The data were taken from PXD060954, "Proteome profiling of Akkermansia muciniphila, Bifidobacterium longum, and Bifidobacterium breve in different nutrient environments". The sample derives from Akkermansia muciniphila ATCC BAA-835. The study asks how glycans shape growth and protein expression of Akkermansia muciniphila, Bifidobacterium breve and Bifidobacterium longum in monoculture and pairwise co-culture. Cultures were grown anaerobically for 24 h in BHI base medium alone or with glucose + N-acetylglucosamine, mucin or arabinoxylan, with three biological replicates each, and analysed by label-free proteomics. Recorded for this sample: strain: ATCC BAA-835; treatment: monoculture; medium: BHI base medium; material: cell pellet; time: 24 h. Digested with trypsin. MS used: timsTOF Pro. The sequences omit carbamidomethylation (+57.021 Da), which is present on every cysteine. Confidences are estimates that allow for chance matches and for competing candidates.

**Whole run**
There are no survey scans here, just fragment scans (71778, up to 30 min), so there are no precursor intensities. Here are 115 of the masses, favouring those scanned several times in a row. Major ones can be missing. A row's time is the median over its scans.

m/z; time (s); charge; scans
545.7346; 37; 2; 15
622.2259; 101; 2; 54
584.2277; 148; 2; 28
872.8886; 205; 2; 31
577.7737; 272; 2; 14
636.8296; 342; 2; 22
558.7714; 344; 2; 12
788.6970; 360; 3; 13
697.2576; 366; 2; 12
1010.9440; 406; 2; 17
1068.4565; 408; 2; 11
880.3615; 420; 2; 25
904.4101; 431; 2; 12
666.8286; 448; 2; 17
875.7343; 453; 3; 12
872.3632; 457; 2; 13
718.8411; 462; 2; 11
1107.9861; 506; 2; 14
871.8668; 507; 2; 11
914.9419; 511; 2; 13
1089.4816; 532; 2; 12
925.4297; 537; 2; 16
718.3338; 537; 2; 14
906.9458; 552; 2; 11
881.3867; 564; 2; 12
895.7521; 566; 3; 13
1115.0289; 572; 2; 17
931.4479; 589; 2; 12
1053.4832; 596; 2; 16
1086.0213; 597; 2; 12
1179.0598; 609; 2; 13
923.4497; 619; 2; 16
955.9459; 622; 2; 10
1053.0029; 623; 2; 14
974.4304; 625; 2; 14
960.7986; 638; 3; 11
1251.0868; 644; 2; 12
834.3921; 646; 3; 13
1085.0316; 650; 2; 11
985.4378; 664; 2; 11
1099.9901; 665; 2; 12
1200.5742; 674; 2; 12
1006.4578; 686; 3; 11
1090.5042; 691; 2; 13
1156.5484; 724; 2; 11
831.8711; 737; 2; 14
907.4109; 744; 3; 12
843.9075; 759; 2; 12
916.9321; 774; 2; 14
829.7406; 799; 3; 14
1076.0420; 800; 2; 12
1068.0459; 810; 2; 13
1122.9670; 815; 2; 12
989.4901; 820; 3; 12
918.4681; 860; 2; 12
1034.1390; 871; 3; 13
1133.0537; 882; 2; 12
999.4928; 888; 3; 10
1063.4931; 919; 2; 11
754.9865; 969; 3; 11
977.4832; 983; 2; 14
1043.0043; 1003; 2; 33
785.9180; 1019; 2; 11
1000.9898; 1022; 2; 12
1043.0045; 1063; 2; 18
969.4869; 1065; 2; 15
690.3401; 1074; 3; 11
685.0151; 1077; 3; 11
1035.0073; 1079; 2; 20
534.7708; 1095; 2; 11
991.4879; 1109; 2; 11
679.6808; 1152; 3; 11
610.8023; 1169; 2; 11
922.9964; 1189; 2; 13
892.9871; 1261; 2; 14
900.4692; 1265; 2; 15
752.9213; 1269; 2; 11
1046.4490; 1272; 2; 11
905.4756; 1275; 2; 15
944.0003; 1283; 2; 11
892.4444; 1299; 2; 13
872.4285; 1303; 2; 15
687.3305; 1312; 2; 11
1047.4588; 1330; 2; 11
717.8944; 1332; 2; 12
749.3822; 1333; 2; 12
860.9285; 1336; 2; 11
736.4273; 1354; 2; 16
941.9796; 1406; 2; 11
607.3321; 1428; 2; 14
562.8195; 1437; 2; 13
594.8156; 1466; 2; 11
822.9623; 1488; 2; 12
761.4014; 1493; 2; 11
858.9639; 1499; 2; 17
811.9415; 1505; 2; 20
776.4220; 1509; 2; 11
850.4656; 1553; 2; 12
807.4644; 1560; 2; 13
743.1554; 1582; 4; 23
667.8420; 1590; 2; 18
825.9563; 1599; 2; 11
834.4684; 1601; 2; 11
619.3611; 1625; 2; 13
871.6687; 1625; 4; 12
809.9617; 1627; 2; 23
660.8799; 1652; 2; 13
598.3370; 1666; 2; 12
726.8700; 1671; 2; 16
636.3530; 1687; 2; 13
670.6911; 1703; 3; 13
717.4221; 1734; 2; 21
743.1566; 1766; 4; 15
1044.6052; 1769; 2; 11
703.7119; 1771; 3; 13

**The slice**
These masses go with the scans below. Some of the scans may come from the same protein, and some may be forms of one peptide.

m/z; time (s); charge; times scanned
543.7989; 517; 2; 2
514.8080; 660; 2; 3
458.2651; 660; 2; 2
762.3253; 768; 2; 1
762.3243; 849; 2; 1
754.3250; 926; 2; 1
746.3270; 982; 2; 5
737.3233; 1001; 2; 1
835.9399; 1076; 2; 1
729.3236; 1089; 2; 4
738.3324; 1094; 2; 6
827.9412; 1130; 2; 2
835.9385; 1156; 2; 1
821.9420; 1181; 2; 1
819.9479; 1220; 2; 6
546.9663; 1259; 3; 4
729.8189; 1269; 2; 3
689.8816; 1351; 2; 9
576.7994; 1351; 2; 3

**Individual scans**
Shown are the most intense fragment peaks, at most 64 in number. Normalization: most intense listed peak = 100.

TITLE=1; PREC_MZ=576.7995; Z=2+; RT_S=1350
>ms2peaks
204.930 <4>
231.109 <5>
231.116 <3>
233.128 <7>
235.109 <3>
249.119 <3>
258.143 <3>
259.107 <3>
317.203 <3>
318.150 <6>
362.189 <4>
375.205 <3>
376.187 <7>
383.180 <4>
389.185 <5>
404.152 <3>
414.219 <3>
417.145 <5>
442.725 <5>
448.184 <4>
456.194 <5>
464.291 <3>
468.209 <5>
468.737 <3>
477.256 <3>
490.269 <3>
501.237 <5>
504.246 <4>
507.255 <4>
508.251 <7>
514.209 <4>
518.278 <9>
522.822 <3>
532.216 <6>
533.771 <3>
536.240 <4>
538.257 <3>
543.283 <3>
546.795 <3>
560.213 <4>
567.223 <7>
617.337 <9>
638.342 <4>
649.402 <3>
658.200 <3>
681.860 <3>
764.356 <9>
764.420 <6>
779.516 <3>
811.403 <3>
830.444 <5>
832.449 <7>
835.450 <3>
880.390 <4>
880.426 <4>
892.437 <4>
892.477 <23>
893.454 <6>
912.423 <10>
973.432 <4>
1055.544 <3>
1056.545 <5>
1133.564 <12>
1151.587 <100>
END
Peptide candidates:
1) PYGAFVELEK 99%
Marked peaks:
518.278,y4
764.420,y6
835.450,y7
892.477,y8
1055.544,y9
318.150,b3
389.185,b4
536.240,b5
764.356,b7
258.143,y2-H2O
233.128,a2

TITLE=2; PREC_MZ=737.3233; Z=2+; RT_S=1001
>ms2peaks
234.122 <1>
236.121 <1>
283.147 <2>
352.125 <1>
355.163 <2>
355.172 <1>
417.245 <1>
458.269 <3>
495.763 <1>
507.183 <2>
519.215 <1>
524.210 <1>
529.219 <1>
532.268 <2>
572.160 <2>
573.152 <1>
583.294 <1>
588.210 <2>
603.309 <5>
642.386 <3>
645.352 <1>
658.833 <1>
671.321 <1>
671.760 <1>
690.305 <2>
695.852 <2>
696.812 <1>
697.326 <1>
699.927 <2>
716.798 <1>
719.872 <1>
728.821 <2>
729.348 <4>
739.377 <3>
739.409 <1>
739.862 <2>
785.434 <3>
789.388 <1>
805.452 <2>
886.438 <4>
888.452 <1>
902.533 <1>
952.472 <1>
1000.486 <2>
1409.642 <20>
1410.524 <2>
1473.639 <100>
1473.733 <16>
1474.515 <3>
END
Peptide candidates:
1) QM(ox)T(-h2o)DNPWADIER 25%
2) QM(ox)TD(-h2o)NPWADIER 15%
The doubt is over which residue is modified.
Marked peaks for the leading candidate:
417.245,y3
532.268,y4
603.309,y5
789.388,y6
886.438,y7
1000.486,y8
588.210,b5
524.210,b5-CH4SO
728.821,precursor-NH3^2
1473.639,precursor

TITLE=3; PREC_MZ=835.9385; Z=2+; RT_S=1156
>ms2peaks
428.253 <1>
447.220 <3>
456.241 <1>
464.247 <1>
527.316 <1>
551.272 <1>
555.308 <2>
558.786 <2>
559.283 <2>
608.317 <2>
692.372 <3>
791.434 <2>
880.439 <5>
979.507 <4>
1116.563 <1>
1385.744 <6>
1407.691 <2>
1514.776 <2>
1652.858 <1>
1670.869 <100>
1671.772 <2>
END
Peptide candidates:
1) GVEGLVHVSELSW(diox)VK 90%
Marked peaks:
464.247,y3
551.272,y4
880.439,y7
979.507,y8
1116.563,y9
558.786,y9^2
608.317,y10^2
1385.744,y12
1514.776,y13
456.241,b5
555.308,b6
692.372,b7
791.434,b8
447.220,y3-NH3
1407.691,b13-H2O
527.316,a6
1670.869,precursor
559.283,y9^2 iso1

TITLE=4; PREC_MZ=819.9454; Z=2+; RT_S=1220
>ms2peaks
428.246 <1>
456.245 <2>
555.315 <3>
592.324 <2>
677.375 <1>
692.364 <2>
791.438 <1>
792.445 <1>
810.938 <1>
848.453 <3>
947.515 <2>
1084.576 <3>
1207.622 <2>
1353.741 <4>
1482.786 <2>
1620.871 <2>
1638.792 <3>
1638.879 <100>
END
Against scan 3, this peptide measures about 31.99 Da lighter. The peaks in common include that scan's b5, b6, b7 and b8. Moved by the same mass, divided by the ion's charge: scan 3's y7 to 848.453, y8 to 947.515, y9 to 1084.576, y10^2 to 592.324, y12 to 1353.741.
Peptide candidates:
1) GVEGLVHVSELSWVK 99%
Marked peaks:
848.453,y7
947.515,y8
1084.576,y9
592.324,y10^2
1353.741,y12
677.375,y12^2
1482.786,y13
456.245,b5
555.315,b6
692.364,b7
791.438,b8
1207.622,b12
428.246,a5
810.938,precursor-H2O^2
1638.879,precursor

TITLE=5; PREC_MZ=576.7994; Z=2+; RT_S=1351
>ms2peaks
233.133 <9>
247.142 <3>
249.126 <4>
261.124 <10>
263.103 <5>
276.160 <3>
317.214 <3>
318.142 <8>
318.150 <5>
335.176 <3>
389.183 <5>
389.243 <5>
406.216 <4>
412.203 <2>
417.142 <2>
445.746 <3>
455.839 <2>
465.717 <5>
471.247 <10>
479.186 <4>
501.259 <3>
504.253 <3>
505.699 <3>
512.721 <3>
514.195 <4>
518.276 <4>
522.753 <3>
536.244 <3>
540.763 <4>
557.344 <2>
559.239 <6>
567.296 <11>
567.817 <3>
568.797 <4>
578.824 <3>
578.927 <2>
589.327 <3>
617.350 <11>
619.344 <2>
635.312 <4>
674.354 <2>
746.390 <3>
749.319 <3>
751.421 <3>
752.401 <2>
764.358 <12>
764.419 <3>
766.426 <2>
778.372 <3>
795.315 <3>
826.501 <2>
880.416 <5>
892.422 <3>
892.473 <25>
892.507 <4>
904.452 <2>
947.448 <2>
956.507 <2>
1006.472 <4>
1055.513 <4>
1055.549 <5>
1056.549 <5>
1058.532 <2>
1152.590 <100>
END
Same precursor as scan 1 and at about the same time. Recurring here: scan 1's b3, b4, b5, b7, y4, y6, y8 and y9.
Peptide candidates:
1) PYGAFVELEK 99%
Marked peaks:
276.160,y2
389.243,y3
518.276,y4
617.350,y5
764.419,y6
892.473,y8
1055.549,y9
261.124,b2
318.142,b3
389.183,b4
536.244,b5
635.312,b6
764.358,b7
1006.472,b9
501.259,y4-NH3
1152.590,precursor
471.247,VELE internal
1056.549,y9 iso1

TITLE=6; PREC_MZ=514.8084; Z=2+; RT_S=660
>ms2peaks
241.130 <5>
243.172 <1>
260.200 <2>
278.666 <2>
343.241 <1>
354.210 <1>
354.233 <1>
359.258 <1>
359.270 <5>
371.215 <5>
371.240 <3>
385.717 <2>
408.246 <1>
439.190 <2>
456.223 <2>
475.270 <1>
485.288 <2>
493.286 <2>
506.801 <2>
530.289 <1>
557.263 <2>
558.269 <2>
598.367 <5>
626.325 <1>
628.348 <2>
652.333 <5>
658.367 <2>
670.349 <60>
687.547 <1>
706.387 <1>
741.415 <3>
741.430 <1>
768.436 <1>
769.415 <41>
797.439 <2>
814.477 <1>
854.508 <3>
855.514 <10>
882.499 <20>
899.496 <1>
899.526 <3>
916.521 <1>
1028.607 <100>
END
Peptide candidates:
1) ITRPSDVLK 95%
Marked peaks:
260.200,y2
359.270,y3
658.367,y6
814.477,y7
371.240,b3
670.349,b6
769.415,b7
882.499,b8
243.172,y2-NH3
797.439,y7-NH3
354.210,b3-NH3
652.333,b6-H2O
343.241,a3
854.508,a8
1028.607,precursor

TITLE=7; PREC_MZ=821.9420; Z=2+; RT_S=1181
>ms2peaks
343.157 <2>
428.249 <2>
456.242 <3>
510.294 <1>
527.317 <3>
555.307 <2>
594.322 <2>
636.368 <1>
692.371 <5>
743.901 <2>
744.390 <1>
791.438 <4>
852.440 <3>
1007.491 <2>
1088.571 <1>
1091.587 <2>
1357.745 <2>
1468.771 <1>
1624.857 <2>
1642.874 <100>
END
Against scan 4, the neutral mass is about 3.99 Da heavier. Shared peaks include that scan's b5, b6, b7 and b8. Moved by the same mass, divided by the ion's charge: scan 4's y7 to 852.440, y9 to 1088.571, y10^2 to 594.322, y12 to 1357.745.
Peptide candidates:
1) GVEGLVHVSELSW(kyn)VK 85%
Marked peaks:
636.368,y5
852.440,y7
1088.571,y9
594.322,y10^2
1357.745,y12
743.901,y13^2
343.157,b4
456.242,b5
555.307,b6
692.371,b7
791.438,b8
1007.491,b10
1468.771,y13-H2O
428.249,a5
527.317,a6
1642.874,precursor

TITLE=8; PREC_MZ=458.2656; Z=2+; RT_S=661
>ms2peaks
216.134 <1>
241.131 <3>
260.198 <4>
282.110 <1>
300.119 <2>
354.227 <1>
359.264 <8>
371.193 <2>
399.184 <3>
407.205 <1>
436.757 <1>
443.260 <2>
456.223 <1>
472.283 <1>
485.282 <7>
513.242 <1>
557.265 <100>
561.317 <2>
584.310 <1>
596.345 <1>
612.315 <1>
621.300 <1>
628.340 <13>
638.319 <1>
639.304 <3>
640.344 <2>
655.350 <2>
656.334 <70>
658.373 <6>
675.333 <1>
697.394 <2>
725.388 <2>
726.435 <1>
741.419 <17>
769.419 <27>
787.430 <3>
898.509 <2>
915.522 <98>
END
Against scan 6, the neutral mass is about 113.09 Da lighter. The peaks in common include scan 6's y2, y3 and y6. Moved by the same mass: that scan's b6 to 557.265 (b5 here), b7 to 656.334 (b6 here), b8 to 769.419 (b7 here).
Peptide candidates:
1) TRPSDVLK 99%
Marked peaks:
260.198,y2
359.264,y3
561.317,y5
658.373,y6
557.265,b5
656.334,b6
769.419,b7
241.131,b2-NH3
638.319,b6-H2O
639.304,b6-NH3
628.340,a6
741.419,a7
915.522,precursor
282.110,PSD-H2O internal
300.119,PSD internal
399.184,PSDV internal

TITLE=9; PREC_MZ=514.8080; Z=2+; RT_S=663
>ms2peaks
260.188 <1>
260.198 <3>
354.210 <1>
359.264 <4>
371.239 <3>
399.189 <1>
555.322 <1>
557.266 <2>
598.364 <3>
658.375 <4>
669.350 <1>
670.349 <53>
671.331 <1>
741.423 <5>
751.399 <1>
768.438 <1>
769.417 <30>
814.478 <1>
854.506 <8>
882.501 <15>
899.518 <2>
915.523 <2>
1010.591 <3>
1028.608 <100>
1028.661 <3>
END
Same precursor as scan 6 and at about the same time. Recurring here: scan 6's b3, b6, b7, b8, y2, y3, y6 and y7.
Peptide candidates:
1) ITRPSDVLK 99%
Marked peaks:
260.198,y2
359.264,y3
658.375,y6
814.478,y7
915.523,y8
371.239,b3
555.322,b5
670.349,b6
769.417,b7
882.501,b8
354.210,b3-NH3
741.423,a7
854.506,a8
1028.608,precursor
399.189,PSDV internal

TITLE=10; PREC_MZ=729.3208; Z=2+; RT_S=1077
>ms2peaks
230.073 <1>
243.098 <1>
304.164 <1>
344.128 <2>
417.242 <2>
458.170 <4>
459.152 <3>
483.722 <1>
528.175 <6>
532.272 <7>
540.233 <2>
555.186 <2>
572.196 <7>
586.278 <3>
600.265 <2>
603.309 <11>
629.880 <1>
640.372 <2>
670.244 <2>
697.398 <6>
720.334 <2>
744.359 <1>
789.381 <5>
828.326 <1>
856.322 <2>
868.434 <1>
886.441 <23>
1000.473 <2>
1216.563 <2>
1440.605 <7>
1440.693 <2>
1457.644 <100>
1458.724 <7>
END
Peptide candidates:
1) QMTD(-h2o)NPWADIER 65%
2) QMT(-h2o)DNPWADIER 15%
The doubt is over which residue is modified.
Marked peaks for the leading candidate:
304.164,y2
417.242,y3
532.272,y4
603.309,y5
789.381,y6
886.441,y7
1000.473,y8
458.170,b4
586.278,y5-NH3
868.434,y7-H2O
344.128,b3-NH3
555.186,b5-NH3
720.334,precursor-H2O^2
1457.644,precursor

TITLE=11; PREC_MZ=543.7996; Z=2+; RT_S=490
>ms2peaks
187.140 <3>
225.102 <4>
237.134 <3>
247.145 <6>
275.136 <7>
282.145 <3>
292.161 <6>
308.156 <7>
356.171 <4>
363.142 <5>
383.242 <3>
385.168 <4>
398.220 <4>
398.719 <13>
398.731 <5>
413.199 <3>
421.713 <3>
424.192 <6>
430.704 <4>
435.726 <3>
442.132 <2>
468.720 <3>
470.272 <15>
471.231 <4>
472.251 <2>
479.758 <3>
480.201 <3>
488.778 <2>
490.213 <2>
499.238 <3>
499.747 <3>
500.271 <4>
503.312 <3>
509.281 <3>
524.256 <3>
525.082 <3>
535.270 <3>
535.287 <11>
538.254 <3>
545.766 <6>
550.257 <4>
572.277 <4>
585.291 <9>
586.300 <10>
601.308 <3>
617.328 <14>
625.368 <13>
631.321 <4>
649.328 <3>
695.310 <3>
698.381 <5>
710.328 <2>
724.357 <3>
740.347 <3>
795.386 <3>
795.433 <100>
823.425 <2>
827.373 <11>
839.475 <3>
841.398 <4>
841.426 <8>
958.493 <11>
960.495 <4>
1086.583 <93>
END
Peptide candidates:
1) KYPIN(deam)SHVK 99%
Marked peaks:
383.242,y3
470.272,y4
585.291,y5
698.381,y6
795.433,y7
398.220,y7^2
958.493,y8
479.758,y8^2
292.161,b2
617.328,b5
841.426,b7
471.231,y8-NH3^2
275.136,b2-NH3
535.287,precursor-NH3^2
1086.583,precursor
237.134,HV internal
413.199,PIN(deam)S internal
550.257,PIN(deam)SH internal
649.328,PIN(deam)SHV internal

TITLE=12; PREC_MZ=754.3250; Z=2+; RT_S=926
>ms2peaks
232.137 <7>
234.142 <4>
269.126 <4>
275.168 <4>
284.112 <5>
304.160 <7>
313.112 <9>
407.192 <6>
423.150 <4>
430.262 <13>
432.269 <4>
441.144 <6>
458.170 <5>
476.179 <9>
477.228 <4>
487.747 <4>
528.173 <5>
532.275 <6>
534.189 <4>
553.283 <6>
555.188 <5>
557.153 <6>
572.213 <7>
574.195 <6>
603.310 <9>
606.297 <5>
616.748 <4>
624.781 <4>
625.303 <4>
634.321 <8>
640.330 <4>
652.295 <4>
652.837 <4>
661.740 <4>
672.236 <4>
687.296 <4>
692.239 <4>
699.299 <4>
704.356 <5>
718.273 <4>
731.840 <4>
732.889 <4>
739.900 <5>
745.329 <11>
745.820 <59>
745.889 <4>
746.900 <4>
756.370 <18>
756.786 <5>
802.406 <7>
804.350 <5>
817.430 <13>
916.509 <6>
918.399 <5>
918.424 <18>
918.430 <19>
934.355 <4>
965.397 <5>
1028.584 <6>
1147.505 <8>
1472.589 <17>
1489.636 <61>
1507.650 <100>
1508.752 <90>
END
Peptide candidates:
1) QMTDNPW(diox)ADIER 75%
Marked peaks:
304.160,y2
532.275,y4
603.310,y5
918.430,y7
1147.505,y9
624.781,y10^2
476.179,b4
804.350,y6-NH3
458.170,b4-H2O
572.213,b5-H2O
745.329,precursor-H2O^2
745.820,precursor-NH3^2
1507.650,precursor

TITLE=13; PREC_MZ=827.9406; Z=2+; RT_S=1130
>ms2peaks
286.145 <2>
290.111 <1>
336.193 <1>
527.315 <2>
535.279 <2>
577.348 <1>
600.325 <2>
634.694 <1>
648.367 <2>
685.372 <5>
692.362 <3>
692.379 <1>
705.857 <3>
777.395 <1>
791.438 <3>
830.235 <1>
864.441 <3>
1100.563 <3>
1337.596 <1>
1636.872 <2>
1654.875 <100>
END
Relative to scan 4, this peptide measures about 15.99 Da heavier. The peaks in common include scan 4's b7 and b8. Moved by the same mass, divided by the ion's charge: scan 4's y7 to 864.441, y9 to 1100.563, y10^2 to 600.325, y12^2 to 685.372.
Peptide candidates:
1) GVEGLVHVSELSW(ox)VK 70%
Marked peaks:
535.279,y4
648.367,y5
777.395,y6
864.441,y7
1100.563,y9
600.325,y10^2
685.372,y12^2
286.145,b3
692.379,b7
791.438,b8
1654.875,precursor

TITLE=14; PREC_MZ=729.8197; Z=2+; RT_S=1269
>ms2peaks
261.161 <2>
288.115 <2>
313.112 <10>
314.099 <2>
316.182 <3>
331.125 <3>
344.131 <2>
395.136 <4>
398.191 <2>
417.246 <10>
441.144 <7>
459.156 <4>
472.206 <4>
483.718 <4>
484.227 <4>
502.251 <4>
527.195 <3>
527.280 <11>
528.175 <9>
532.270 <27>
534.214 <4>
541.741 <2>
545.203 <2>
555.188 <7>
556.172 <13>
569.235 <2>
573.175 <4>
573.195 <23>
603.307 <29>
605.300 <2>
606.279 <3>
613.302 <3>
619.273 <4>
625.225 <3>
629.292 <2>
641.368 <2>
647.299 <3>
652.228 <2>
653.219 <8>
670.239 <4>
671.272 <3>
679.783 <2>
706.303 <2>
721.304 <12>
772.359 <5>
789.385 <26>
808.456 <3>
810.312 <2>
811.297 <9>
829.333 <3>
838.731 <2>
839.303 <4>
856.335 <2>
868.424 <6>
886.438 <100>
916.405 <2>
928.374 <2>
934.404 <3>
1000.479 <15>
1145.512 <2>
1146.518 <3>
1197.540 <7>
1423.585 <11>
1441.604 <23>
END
Peptide candidates:
1) (pyro)-QMTDNPWADIER 99%
Marked peaks:
417.246,y3
532.270,y4
603.307,y5
789.385,y6
886.438,y7
1000.479,y8
459.156,b4
573.195,b5
772.359,y6-NH3
868.424,y7-H2O
441.144,b4-H2O
555.188,b5-H2O
556.172,b5-NH3
653.219,b6-NH3
839.303,b7-NH3
545.203,a5
721.304,precursor-NH3^2
313.112,TDN-H2O internal
331.125,TDN internal

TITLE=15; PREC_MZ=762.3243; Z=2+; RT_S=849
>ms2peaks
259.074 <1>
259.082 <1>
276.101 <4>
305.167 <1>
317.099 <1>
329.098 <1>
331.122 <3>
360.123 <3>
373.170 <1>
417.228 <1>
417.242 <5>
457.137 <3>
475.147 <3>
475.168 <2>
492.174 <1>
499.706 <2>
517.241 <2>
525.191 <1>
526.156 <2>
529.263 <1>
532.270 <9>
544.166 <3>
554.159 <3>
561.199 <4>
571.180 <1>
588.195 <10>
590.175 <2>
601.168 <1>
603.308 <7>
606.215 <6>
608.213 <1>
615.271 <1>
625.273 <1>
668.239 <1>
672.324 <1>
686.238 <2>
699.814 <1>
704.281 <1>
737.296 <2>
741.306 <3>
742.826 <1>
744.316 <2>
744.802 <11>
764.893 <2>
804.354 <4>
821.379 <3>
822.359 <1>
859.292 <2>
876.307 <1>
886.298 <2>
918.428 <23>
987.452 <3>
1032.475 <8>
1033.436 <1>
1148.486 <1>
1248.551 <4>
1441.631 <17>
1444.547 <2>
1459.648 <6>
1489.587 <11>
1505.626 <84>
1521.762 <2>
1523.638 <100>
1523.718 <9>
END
Against scan 14, this peptide measures about 65.01 Da heavier. Recurring here: scan 14's y3, y4 and y5.
Peptide candidates:
1) QM(ox)TDNPW(diox)ADIER 90%
Marked peaks:
417.242,y3
532.270,y4
603.308,y5
821.379,y6
918.428,y7
1032.475,y8
1248.551,y10
276.101,b2
492.174,b4
606.215,b5
804.354,y6-NH3
259.074,b2-NH3
360.123,b3-NH3
475.147,b4-NH3
686.238,b6-NH3
1523.638,precursor
331.122,TDN internal
615.271,PW(diox)ADI internal
744.316,PW(diox)ADIE internal

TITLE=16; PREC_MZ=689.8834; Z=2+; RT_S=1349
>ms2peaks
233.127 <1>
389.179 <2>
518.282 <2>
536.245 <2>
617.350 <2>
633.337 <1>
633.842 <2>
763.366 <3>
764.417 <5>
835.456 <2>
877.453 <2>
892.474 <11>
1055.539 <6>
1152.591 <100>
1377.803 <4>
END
Compared with scan 1, the neutral mass is about 226.17 Da heavier. Shared peaks include scan 1's y4, y6, y7, y8 and y9.
Peptide candidates:
1) LLPYGAFVELEK 99%
Marked peaks:
518.282,y4
617.350,y5
764.417,y6
835.456,y7
892.474,y8
1055.539,y9
1152.591,y10
633.337,y11^2
389.179,PYGA internal
633.842,y11^2 iso1

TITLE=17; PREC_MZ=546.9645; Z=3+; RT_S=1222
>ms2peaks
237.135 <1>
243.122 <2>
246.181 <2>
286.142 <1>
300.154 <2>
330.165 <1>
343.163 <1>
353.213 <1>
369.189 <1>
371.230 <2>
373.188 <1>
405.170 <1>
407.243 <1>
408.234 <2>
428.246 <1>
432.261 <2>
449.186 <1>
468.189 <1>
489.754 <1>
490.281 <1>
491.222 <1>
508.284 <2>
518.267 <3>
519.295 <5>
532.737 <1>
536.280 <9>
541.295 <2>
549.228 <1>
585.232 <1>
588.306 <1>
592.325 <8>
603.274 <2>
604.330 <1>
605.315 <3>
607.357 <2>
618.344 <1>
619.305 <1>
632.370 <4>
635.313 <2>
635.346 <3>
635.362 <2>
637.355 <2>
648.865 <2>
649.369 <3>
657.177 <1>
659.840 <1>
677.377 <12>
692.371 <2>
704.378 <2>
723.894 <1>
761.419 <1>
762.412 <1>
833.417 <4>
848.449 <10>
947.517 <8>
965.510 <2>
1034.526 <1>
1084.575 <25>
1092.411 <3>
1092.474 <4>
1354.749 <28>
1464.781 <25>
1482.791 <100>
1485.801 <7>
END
Same neutral mass as scan 4, at another charge and at about the same time. Shared peaks include that scan's b7, y7, y8, y9, y10^2, y12^2 and y13.
Peptide candidates:
1) GVEGLVHVSELSWVK 99%
Marked peaks:
246.181,y2
432.261,y3
519.295,y4
632.370,y5
761.419,y6
848.449,y7
947.517,y8
1084.575,y9
592.325,y10^2
648.865,y11^2
677.377,y12^2
1482.791,y13
286.142,b3
343.163,b4
692.371,b7
1464.781,y13-H2O
541.295,precursor-NH3^3
237.135,VH internal
300.154,EGL internal
330.165,SEL internal
373.188,SWV internal
649.369,y11^2 iso1

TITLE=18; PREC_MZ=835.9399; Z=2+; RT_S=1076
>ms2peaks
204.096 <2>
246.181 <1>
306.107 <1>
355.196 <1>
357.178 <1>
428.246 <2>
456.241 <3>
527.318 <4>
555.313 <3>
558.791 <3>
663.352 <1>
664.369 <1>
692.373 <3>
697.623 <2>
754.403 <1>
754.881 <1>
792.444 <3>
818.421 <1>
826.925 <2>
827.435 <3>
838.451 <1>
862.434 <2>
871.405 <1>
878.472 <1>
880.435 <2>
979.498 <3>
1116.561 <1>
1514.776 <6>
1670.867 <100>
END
Same precursor as scan 3. Recurring here: that scan's b5, b6, b7, y7, y8, y9, y9^2 and y13.
Peptide candidates:
1) GVEGLVHVSELSW(diox)VK 85%
Marked peaks:
246.181,y2
664.369,y5
880.435,y7
979.498,y8
1116.561,y9
558.791,y9^2
1514.776,y13
456.241,b5
555.313,b6
692.373,b7
878.472,b9
862.434,y7-H2O
428.246,a5
527.318,a6
826.925,precursor-H2O^2
827.435,precursor-NH3^2
1670.867,precursor

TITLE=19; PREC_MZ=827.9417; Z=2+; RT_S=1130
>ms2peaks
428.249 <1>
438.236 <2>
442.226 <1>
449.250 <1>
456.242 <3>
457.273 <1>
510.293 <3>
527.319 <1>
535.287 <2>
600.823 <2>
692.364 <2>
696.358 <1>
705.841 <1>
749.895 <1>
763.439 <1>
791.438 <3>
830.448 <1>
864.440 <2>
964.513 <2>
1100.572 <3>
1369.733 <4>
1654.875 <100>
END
Against scan 4, the neutral mass is about 15.99 Da heavier. The peaks in common include scan 4's b5, b7 and b8. Shifted by that mass: scan 4's y7 to 864.440, y9 to 1100.572, y12 to 1369.733.
Peptide candidates:
1) GVEGLVHVSELSW(ox)VK 70%
Marked peaks:
535.287,y4
864.440,y7
1100.572,y9
1369.733,y12
749.895,y13^2
456.242,b5
692.364,b7
791.438,b8
438.236,b5-H2O
696.358,b13-H2O^2
428.249,a5
763.439,a8
1654.875,precursor

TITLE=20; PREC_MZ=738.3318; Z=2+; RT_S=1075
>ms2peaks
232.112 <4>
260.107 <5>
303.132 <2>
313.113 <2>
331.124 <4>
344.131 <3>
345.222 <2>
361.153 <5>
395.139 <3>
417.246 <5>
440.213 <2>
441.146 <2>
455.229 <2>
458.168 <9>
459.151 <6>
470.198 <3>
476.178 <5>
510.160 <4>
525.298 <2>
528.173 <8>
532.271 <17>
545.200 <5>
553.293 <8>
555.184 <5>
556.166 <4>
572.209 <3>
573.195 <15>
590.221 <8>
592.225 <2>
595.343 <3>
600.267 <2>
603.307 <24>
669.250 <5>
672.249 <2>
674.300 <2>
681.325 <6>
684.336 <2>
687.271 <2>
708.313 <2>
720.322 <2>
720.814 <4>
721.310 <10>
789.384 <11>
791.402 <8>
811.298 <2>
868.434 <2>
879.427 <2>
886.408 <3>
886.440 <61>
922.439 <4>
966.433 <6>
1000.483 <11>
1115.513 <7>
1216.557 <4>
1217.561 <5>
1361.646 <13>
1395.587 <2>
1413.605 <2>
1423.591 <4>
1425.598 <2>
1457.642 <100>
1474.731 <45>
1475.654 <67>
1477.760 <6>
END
Against scan 14, the neutral mass is about 17.02 Da heavier. The peaks in common include scan 14's y3, y4, y5, y6, y7 and y8. Moved by the same mass: scan 14's b4 to 476.178, b5 to 590.221.
Peptide candidates:
1) QMTDNPWADIER 99%
Marked peaks:
417.246,y3
532.271,y4
603.307,y5
789.384,y6
886.440,y7
1000.483,y8
1115.513,y9
1216.557,y10
674.300,y11^2
260.107,b2
361.153,b3
476.178,b4
590.221,b5
687.271,b6
868.434,y7-H2O
600.267,y10-NH3^2
344.131,b3-NH3
458.168,b4-H2O
459.151,b4-NH3
572.209,b5-H2O
573.195,b5-NH3
232.112,a2
1475.654,precursor
313.113,TDN-H2O internal
331.124,TDN internal
1217.561,y10 iso1
Probably mixed in: LPENVMPAYDGLR, 2+, precursor 737.87. Ions: y3 345.222, b5 553.293, b6 684.336, y7 791.402, y8 922.439, y12 1361.646

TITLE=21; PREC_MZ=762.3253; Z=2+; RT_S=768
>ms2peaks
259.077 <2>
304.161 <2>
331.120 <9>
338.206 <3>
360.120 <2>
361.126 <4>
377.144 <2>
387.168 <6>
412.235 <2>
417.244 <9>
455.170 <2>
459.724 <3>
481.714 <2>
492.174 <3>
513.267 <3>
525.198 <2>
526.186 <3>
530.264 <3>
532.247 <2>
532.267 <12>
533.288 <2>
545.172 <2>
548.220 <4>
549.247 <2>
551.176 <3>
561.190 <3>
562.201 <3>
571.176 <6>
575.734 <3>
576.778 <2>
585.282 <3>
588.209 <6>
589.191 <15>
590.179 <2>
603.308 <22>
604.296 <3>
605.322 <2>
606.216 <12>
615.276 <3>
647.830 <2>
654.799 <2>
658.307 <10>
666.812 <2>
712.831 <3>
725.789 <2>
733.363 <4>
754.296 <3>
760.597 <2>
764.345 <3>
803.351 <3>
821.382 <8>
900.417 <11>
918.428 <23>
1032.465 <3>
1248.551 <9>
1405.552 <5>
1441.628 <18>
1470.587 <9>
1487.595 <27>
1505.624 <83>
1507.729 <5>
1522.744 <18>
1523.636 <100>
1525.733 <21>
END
The same precursor as scan 15. Shared peaks include scan 15's b5, y3, y4, y5, y6, y7, y8 and y10.
Peptide candidates:
1) QM(ox)TDNPW(diox)ADIER 90%
Marked peaks:
304.161,y2
417.244,y3
532.267,y4
603.308,y5
821.382,y6
918.428,y7
459.724,y7^2
1032.465,y8
1248.551,y10
377.144,b3
492.174,b4
606.216,b5
900.417,y7-H2O
259.077,b2-NH3
360.120,b3-NH3
588.209,b5-H2O
589.191,b5-NH3
1523.636,precursor
387.168,PW(diox)A internal
615.276,PW(diox)ADI internal

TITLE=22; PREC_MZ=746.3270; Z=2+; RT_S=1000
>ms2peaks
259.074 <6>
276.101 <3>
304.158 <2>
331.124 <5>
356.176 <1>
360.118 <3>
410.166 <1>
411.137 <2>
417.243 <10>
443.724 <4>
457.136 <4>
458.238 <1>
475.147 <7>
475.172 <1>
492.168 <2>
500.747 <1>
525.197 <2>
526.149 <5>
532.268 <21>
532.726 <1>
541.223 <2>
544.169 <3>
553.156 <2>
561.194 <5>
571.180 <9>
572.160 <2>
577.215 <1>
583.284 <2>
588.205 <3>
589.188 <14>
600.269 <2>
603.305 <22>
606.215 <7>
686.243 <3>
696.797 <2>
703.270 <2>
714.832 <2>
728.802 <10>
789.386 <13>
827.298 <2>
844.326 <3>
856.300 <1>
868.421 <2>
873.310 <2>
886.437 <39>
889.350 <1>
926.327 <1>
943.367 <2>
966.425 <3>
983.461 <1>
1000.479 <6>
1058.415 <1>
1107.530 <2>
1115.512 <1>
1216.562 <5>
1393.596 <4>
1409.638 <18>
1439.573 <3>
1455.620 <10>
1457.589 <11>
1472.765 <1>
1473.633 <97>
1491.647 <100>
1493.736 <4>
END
Against scan 20, the neutral mass is about 15.99 Da heavier. The peaks in common include scan 20's y3, y4, y5, y6, y7, y8, y9 and y10. Moved by the same mass: that scan's b2 to 276.101, b4 to 492.168, b5 to 606.215, b6 to 703.270.
Peptide candidates:
1) QM(ox)TDNPWADIER 99%
Marked peaks:
304.158,y2
417.243,y3
532.268,y4
603.305,y5
789.386,y6
886.437,y7
443.724,y7^2
1000.479,y8
500.747,y8^2
1115.512,y9
1216.562,y10
276.101,b2
492.168,b4
606.215,b5
703.270,b6
889.350,b7
868.421,y7-H2O
983.461,y8-NH3
600.269,y10-NH3^2
259.074,b2-NH3
360.118,b3-NH3
475.147,b4-NH3
588.205,b5-H2O
589.188,b5-NH3
686.243,b6-NH3
943.367,b8-NH3
1491.647,precursor
331.124,TDN internal
583.284,PWADI internal

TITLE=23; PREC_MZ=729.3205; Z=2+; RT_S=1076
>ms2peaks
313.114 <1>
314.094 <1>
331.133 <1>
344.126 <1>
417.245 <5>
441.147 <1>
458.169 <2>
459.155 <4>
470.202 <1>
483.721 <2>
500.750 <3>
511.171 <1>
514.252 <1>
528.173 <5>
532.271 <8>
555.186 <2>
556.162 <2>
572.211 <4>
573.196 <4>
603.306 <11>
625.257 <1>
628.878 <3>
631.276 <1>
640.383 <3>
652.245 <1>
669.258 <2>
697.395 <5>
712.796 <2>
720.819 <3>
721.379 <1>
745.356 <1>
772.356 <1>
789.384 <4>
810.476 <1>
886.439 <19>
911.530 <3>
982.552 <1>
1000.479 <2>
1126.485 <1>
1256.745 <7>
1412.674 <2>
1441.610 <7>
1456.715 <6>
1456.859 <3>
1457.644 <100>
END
Compared with scan 20, the neutral mass is about 18.02 Da lighter. Recurring here: scan 20's y3, y4, y5, y6, y7 and y8. Moved by the same mass: scan 20's b5 to 572.211, b6 to 669.258.
Peptide candidates:
1) QMTD(-h2o)NPWADIER 75%
2) QMT(-h2o)DNPWADIER 15%
The doubt is over which residue is modified.
Marked peaks for the leading candidate:
417.245,y3
532.271,y4
603.306,y5
789.384,y6
886.439,y7
1000.479,y8
500.750,y8^2
458.169,b4
572.211,b5
669.258,b6
772.356,y6-NH3
344.126,b3-NH3
441.147,b4-NH3
555.186,b5-NH3
652.245,b6-NH3
720.819,precursor-NH3^2
1457.644,precursor
313.114,TD(-h2o)N internal
470.202,PWAD internal

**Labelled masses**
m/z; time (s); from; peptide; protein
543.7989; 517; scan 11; KYPIN(deam)SHVK; 30S ribosomal protein S1 (B2UME1)
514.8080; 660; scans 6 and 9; ITRPSDVLK; 30S ribosomal protein S1 (B2UME1)
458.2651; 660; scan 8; TRPSDVLK; 30S ribosomal protein S1 (B2UME1)
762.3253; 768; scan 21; QM(ox)TDNPW(diox)ADIER; 30S ribosomal protein S1 (B2UME1)
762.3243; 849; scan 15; QM(ox)TDNPW(diox)ADIER; 30S ribosomal protein S1 (B2UME1)
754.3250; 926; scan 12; QMTDNPW(diox)ADIER (uncertain); 30S ribosomal protein S1 (B2UME1), if the peptide is right
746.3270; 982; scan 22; QM(ox)TDNPWADIER; 30S ribosomal protein S1 (B2UME1)
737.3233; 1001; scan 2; QM(ox)T(-h2o)DNPWADIER (only a guess); 30S ribosomal protein S1 (B2UME1), if the peptide is right
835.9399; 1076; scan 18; GVEGLVHVSELSW(diox)VK; 30S ribosomal protein S1 (B2UME1)
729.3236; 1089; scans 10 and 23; QMTD(-h2o)NPWADIER (site uncertain); 30S ribosomal protein S1 (B2UME1)
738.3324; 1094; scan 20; QMTDNPWADIER; 30S ribosomal protein S1 (B2UME1)
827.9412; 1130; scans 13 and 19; GVEGLVHVSELSW(ox)VK (uncertain); 30S ribosomal protein S1 (B2UME1), if the peptide is right
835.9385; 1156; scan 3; GVEGLVHVSELSW(diox)VK; 30S ribosomal protein S1 (B2UME1)
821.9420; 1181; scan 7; GVEGLVHVSELSW(kyn)VK; 30S ribosomal protein S1 (B2UME1)
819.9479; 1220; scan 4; GVEGLVHVSELSWVK; 30S ribosomal protein S1 (B2UME1)
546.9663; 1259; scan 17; GVEGLVHVSELSWVK; 30S ribosomal protein S1 (B2UME1)
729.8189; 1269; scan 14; (pyro)-QMTDNPWADIER; 30S ribosomal protein S1 (B2UME1)
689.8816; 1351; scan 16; LLPYGAFVELEK; 30S ribosomal protein S1 (B2UME1)
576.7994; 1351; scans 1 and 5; PYGAFVELEK; 30S ribosomal protein S1 (B2UME1)

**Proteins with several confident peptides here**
- Scans 1, 3, 4, 5, 6, 7, 8, 9, 11, 14, 15, 16, 17, 18, 20, 21, 22 and 23: 7 peptides of 30S ribosomal protein S1 (Amuc_0247, B2UME1). These scans cover residues 255-275, 281-307 and 309-317 of its 562 residues. Scans 2, 10, 12, 13 and 19 may belong here too.